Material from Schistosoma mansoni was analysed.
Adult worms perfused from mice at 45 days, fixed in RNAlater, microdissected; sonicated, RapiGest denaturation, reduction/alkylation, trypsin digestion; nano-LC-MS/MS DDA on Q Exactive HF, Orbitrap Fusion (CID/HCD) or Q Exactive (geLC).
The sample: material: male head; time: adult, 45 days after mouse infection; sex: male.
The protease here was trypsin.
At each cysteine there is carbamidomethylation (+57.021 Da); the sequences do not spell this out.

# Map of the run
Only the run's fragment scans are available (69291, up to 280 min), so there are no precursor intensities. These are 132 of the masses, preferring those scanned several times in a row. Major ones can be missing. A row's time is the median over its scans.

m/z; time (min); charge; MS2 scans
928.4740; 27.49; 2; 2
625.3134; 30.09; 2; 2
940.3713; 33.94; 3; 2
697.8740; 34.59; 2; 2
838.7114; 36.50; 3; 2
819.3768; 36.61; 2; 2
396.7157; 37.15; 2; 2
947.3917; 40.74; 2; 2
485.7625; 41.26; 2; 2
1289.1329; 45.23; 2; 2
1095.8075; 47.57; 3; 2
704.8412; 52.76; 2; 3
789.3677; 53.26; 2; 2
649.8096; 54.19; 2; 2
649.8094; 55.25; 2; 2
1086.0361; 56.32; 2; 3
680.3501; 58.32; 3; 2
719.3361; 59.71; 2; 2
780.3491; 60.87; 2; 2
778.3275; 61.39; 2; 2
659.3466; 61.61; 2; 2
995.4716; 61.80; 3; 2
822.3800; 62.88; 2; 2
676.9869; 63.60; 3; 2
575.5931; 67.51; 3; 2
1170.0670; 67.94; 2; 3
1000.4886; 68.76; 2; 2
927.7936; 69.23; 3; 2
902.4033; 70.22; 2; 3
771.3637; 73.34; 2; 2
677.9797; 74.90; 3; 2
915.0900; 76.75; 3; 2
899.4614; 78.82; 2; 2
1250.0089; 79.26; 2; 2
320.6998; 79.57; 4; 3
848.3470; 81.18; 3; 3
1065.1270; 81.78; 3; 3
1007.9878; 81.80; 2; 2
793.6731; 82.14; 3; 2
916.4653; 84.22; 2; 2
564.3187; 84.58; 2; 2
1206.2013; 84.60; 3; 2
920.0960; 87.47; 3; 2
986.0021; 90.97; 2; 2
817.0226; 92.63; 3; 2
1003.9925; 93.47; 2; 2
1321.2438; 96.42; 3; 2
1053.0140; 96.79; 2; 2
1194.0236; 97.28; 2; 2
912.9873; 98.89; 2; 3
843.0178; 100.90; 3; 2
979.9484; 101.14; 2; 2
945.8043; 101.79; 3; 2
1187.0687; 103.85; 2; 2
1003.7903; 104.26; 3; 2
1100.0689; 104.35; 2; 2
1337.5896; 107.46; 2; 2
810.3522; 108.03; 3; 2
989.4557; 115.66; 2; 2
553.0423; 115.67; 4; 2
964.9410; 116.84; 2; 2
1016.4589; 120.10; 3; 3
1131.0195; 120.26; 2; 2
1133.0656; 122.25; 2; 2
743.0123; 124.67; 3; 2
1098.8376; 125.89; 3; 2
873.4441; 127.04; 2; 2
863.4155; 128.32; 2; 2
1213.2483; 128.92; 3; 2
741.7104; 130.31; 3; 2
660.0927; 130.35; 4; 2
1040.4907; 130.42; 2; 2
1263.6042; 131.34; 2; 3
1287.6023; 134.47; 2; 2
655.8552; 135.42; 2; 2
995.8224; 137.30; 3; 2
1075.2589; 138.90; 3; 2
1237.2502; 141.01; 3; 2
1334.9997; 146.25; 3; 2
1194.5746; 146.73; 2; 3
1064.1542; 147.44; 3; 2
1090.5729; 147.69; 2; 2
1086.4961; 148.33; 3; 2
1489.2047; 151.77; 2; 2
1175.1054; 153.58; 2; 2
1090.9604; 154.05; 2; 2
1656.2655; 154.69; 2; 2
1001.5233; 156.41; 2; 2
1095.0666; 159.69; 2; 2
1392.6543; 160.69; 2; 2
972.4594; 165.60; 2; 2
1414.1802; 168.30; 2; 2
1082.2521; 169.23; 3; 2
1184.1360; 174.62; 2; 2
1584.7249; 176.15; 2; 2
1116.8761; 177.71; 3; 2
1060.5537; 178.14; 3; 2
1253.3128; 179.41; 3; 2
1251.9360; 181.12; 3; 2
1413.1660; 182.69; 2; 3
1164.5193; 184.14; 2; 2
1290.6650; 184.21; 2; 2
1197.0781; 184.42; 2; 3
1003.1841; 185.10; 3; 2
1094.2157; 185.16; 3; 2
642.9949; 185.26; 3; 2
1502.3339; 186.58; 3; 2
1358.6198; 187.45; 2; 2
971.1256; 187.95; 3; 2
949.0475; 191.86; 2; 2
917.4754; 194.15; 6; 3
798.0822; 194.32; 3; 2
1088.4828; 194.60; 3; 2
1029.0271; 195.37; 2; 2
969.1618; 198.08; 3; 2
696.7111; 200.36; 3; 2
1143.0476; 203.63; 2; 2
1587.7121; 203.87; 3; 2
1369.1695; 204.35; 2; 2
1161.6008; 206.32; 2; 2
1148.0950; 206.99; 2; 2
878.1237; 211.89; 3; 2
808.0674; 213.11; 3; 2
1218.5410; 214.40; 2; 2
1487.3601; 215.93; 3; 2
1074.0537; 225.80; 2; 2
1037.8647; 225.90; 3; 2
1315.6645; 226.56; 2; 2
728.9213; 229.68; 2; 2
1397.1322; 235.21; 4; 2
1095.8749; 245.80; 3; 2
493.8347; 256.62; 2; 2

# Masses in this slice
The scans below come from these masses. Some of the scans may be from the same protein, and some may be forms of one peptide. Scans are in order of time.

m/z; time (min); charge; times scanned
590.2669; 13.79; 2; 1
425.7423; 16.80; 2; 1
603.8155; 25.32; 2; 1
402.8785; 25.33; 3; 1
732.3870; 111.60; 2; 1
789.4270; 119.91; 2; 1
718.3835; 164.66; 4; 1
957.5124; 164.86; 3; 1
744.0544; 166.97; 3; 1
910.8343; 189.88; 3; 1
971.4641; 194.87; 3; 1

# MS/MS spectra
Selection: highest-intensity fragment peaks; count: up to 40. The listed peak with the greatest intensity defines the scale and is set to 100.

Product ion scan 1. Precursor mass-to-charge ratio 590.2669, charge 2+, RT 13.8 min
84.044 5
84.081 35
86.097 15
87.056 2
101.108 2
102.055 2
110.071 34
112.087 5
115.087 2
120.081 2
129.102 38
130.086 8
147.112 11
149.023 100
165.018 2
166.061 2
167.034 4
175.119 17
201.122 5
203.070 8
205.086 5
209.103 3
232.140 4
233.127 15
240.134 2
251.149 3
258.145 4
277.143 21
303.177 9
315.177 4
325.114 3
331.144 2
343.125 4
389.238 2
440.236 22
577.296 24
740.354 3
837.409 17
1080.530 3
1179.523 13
Marked peaks: 175.12 (y1) | 232.14 (y2) | 303.18 (y3) | 440.24 (y4) | 577.30 (y5) | 740.35 (y6) | 837.41 (y7) | 343.13 (b4) | 325.11 (b4-H2O) | 84.04 (a1) | 1179.52 (precursor) | 110.07 (imm H) | 112.09 (imm R-NH3)
Rank 1: (-17.03)-QSGSPYHHAGR [99%]
From: Putative dnaj homolog subfamily B member 2, 6, 8 (G4VPH9)

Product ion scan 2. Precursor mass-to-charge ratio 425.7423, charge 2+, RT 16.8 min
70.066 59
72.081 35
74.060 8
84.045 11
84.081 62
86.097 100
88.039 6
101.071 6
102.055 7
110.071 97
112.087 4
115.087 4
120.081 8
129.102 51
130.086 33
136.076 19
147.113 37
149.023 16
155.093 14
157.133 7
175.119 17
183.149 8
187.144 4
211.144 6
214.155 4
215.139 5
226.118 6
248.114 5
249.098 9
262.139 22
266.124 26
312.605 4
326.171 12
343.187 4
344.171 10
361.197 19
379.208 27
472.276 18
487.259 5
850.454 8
Marked peaks: 147.11 (y1) | 262.14 (y2) | 472.28 (y4) | 266.12 (b2) | 379.21 (b3) | 129.10 (y1-H2O) | 130.09 (y1-NH3) | 248.11 (b2-H2O) | 249.10 (b2-NH3) | 361.20 (b3-H2O) | 183.15 (int. IP-CO) | 211.14 (int. IP) | 326.17 (int. PLD) | 70.07 (imm P) | 84.05 (imm Q-NH3) | 84.08 (imm K-NH3) | 86.10 (imm L/I) | 88.04 (imm D) | 101.07 (imm Q) | 110.07 (imm H)
Rank 1: HQIPLDK [99%]
From: Polypeptide N-acetylgalactosaminyltransferase (A0A5K4F6W6)

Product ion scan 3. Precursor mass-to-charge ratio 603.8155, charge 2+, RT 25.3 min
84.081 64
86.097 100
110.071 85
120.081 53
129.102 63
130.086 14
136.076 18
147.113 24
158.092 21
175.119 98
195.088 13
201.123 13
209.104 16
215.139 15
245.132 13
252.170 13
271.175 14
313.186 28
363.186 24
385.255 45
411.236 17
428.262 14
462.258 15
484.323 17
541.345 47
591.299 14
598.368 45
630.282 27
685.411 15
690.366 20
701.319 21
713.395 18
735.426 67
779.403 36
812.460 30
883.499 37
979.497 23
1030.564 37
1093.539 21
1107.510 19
Marked peaks: 175.12 (y1) | 385.26 (y3) | 484.32 (y4) | 598.37 (y5) | 735.43 (y6) | 979.50 (y8) | 1093.54 (y9) | 158.09 (y1-NH3) | 271.18 (y2-NH3) | 86.10 (imm L/I) | 110.07 (imm H)
Rank 1: INDEHNVPLR [99%]
From: Polypeptide N-acetylgalactosaminyltransferase (A0A5K4F6W6)
Probable co-eluting peptide: VGGSSEVEVSEK (2+, m/z 603.80): 147.11 (y1) | 363.19 (y3) | 462.26 (y4) | 591.30 (y5) | 690.37 (y6) | 1107.51 (y11)

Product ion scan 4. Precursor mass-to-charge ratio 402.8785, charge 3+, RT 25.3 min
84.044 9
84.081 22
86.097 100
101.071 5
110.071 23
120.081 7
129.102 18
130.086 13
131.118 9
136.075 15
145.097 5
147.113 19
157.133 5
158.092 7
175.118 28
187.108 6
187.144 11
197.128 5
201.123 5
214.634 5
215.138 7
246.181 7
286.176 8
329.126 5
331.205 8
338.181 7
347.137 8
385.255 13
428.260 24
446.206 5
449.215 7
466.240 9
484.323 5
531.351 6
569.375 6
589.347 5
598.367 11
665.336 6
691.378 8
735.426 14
Same neutral mass as scan 3, in a different charge state and at about the same time. Shared peaks include scan 3's y1, y3, y4, y5 and y6.
Marked peaks: 175.12 (y1) | 385.26 (y3) | 484.32 (y4) | 598.37 (y5) | 735.43 (y6) | 158.09 (y1-NH3) | 197.13 (int. VP) | 84.04 (imm E-H2O) | 86.10 (imm L/I) | 110.07 (imm H)
Rank 1: INDEHNVPLR [99%]
From: Polypeptide N-acetylgalactosaminyltransferase (A0A5K4F6W6)

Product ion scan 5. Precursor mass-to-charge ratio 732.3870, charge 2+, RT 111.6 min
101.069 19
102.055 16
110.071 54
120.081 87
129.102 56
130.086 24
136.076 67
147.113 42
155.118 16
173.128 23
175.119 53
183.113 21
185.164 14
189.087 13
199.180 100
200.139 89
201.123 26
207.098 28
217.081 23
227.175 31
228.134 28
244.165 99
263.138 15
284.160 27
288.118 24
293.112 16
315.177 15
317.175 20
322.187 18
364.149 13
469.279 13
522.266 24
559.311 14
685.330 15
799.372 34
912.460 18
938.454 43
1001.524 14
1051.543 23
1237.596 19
Marked peaks: 147.11 (y1) | 244.17 (y2) | 559.31 (y5) | 1237.60 (y11) | 227.18 (b2) | 129.10 (y1-H2O) | 130.09 (y1-NH3) | 199.18 (a2) | 288.12 (int. SEA) | 364.15 (int. EAY) | 102.06 (imm E) | 136.08 (imm Y)
Rank 1: LISEAYEVLSDPK [90%]
From: Putative dnaj homolog subfamily B member 2, 6, 8 (G4VPH9)

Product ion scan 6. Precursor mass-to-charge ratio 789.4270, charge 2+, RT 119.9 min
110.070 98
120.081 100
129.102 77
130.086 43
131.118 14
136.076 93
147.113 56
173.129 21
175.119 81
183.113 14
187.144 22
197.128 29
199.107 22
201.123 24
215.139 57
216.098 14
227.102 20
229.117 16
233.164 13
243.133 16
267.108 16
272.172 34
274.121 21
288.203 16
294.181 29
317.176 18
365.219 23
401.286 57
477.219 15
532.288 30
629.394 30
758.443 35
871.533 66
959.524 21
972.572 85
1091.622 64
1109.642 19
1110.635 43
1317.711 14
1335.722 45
Marked peaks: 175.12 (y1) | 288.20 (y2) | 401.29 (y3) | 629.39 (y5) | 758.44 (y6) | 871.53 (y7) | 972.57 (y8) | 1109.64 (y9) | 1335.72 (y11) | 243.13 (b2) | 1091.62 (y9-H2O) | 1317.71 (y11-H2O) | 215.14 (a2) | 199.11 (int. PE-CO) | 201.12 (int. LD-CO) | 227.10 (int. PE) | 229.12 (int. LD) | 267.11 (int. EH) | 110.07 (imm H)
Rank 1: ELPEHTLELDLIR [99%]
From: Heterogeneous nuclear ribonucleoprotein l (Hnrnp l), putative (C4QB35)

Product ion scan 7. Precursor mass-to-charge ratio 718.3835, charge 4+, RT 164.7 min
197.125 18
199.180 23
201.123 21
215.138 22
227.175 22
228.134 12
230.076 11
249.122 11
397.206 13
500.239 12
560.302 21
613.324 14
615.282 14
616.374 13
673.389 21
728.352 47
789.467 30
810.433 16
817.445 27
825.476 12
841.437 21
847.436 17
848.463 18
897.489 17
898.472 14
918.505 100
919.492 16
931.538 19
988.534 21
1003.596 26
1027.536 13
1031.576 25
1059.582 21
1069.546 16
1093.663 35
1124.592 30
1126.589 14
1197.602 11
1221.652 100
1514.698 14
Marked peaks: 560.30 (y5) | 673.39 (y6) | 810.43 (y7) | 897.49 (y8) | 1126.59 (y10) | 1514.70 (y14) | 789.47 (b7) | 918.51 (b8) | 1031.58 (b9) | 397.21 (y7-NH3++) | 1003.60 (a9)
Rank 1: TPVQLLHEIILVDDASTQSHLGDQLK [90%]
From: Polypeptide N-acetylgalactosaminyltransferase (A0A5K4F6W6)

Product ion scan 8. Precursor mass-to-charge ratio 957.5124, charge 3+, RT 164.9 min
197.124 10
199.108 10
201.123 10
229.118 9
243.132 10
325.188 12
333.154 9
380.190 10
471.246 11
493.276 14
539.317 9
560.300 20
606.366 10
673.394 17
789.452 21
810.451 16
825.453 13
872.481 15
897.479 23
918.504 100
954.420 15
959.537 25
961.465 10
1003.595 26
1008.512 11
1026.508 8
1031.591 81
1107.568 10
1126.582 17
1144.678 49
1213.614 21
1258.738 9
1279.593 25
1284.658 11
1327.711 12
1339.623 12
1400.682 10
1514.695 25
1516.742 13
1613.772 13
The same neutral mass as scan 7, in a different charge state and at about the same time. The peaks in common include scan 7's b8, b9, y5, y6, y7, y8, y10 and y14.
Marked peaks: 560.30 (y5) | 673.39 (y6) | 810.45 (y7) | 897.48 (y8) | 1126.58 (y10) | 1213.61 (y11) | 1284.66 (y12) | 1514.70 (y14) | 1613.77 (y15) | 199.11 (b2) | 539.32 (b5) | 789.45 (b7) | 918.50 (b8) | 1031.59 (b9) | 1144.68 (b10) | 1008.51 (y9-NH3) | 1327.71 (y24-H2O++) | 1003.60 (a9) | 243.13 (int. EI) | 325.19 (int. PVQ) | 380.19 (int. LHE) | 493.28 (int. LLHE)
Rank 1: TPVQLLHEIILVDDASTQSHLGDQLK [99%]
From: Polypeptide N-acetylgalactosaminyltransferase (A0A5K4F6W6)

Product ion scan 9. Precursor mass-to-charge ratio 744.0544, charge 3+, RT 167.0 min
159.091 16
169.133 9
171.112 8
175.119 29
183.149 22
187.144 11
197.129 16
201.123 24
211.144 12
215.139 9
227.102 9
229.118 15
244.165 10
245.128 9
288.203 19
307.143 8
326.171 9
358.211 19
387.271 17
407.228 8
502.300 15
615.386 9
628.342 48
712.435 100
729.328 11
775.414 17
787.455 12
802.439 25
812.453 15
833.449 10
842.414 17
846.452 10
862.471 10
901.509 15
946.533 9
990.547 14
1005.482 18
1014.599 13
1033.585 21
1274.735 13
Marked peaks: 175.12 (y1) | 288.20 (y2) | 387.27 (y3) | 502.30 (y4) | 615.39 (y5) | 712.44 (y6) | 729.33 (b5) | 842.41 (b6) | 1005.48 (b7) | 326.17 (int. PID) | 159.09 (imm W)
Rank 1: WYLEHIYPESSIPIDVIR [99%]
From: Polypeptide N-acetylgalactosaminyltransferase (A0A5K4F6W6)

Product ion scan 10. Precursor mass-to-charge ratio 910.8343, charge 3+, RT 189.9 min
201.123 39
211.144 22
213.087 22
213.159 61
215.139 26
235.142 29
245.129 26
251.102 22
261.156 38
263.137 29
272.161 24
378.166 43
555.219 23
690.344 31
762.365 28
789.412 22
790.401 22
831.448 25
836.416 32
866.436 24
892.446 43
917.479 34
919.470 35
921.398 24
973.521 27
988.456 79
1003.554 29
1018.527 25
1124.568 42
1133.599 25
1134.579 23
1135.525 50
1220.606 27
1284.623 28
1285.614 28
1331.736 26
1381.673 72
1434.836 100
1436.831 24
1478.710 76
Marked peaks: 1434.84 (y13) | 213.16 (b2) | 1133.60 (b10) | 201.12 (y2-NH3) | 272.16 (y5-NH3++) | 917.48 (b8-NH3)
Rank 1: VLMLTVYNAQYPITVDVIHQITAK [60%]
From: Heterogeneous nuclear ribonucleoprotein l (Hnrnp l), putative (C4QB35), if the peptide is right

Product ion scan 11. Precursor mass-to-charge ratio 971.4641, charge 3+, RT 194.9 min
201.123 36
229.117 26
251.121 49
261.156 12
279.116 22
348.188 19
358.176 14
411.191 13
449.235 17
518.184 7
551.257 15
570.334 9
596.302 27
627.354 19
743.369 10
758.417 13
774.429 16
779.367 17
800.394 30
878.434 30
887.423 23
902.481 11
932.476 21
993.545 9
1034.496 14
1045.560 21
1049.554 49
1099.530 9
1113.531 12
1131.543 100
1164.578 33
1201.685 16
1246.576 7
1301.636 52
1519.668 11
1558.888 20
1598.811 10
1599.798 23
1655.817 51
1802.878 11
Marked peaks: 570.33 (y5) | 627.35 (y6) | 774.43 (y7) | 902.48 (y8) | 1049.55 (y9) | 1164.58 (y10) | 1301.64 (y11) | 1598.81 (y14) | 1655.82 (y15) | 1802.88 (y16) | 229.12 (b2) | 358.18 (b3-H2O) | 743.37 (b8-H2O) | 201.12 (a2) | 348.19 (a3)
Rank 1: EVFAGSGLDSFFGPSIHDFQFGPQLGR [90%]
From: Putative dnaj homolog subfamily B member 2, 6, 8 (G4VPH9)

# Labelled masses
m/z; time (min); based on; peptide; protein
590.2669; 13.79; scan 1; (-17.03)-QSGSPYHHAGR; Putative dnaj homolog subfamily B member 2, 6, 8 (G4VPH9)
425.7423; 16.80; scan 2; HQIPLDK; Polypeptide N-acetylgalactosaminyltransferase (A0A5K4F6W6)
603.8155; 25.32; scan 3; INDEHNVPLR; Polypeptide N-acetylgalactosaminyltransferase (A0A5K4F6W6)
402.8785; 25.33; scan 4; INDEHNVPLR; Polypeptide N-acetylgalactosaminyltransferase (A0A5K4F6W6)
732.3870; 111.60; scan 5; LISEAYEVLSDPK; Putative dnaj homolog subfamily B member 2, 6, 8 (G4VPH9)
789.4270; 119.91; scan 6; ELPEHTLELDLIR; Heterogeneous nuclear ribonucleoprotein l (Hnrnp l), putative (C4QB35)
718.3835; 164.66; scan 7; TPVQLLHEIILVDDASTQSHLGDQLK; Polypeptide N-acetylgalactosaminyltransferase (A0A5K4F6W6)
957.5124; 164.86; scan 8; TPVQLLHEIILVDDASTQSHLGDQLK; Polypeptide N-acetylgalactosaminyltransferase (A0A5K4F6W6)
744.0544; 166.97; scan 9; WYLEHIYPESSIPIDVIR; Polypeptide N-acetylgalactosaminyltransferase (A0A5K4F6W6)
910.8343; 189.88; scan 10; VLMLTVYNAQYPITVDVIHQITAK (uncertain); Heterogeneous nuclear ribonucleoprotein l (Hnrnp l), putative (C4QB35), if the peptide is right
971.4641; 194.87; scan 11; EVFAGSGLDSFFGPSIHDFQFGPQLGR; Putative dnaj homolog subfamily B member 2, 6, 8 (G4VPH9)

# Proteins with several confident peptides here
- Scans 1, 5 and 11: 3 peptides of Putative dnaj homolog subfamily B member 2, 6, 8 (G4VPH9). These scans cover residues 50-62, 105-131 and 144-154 of its 270 residues.
- Scans 2, 3, 4, 7, 8 and 9: 4 peptides of Polypeptide N-acetylgalactosaminyltransferase (A0A5K4F6W6). These scans cover residues 117-123, 154-179, 289-298 and 424-441 of its 573 residues.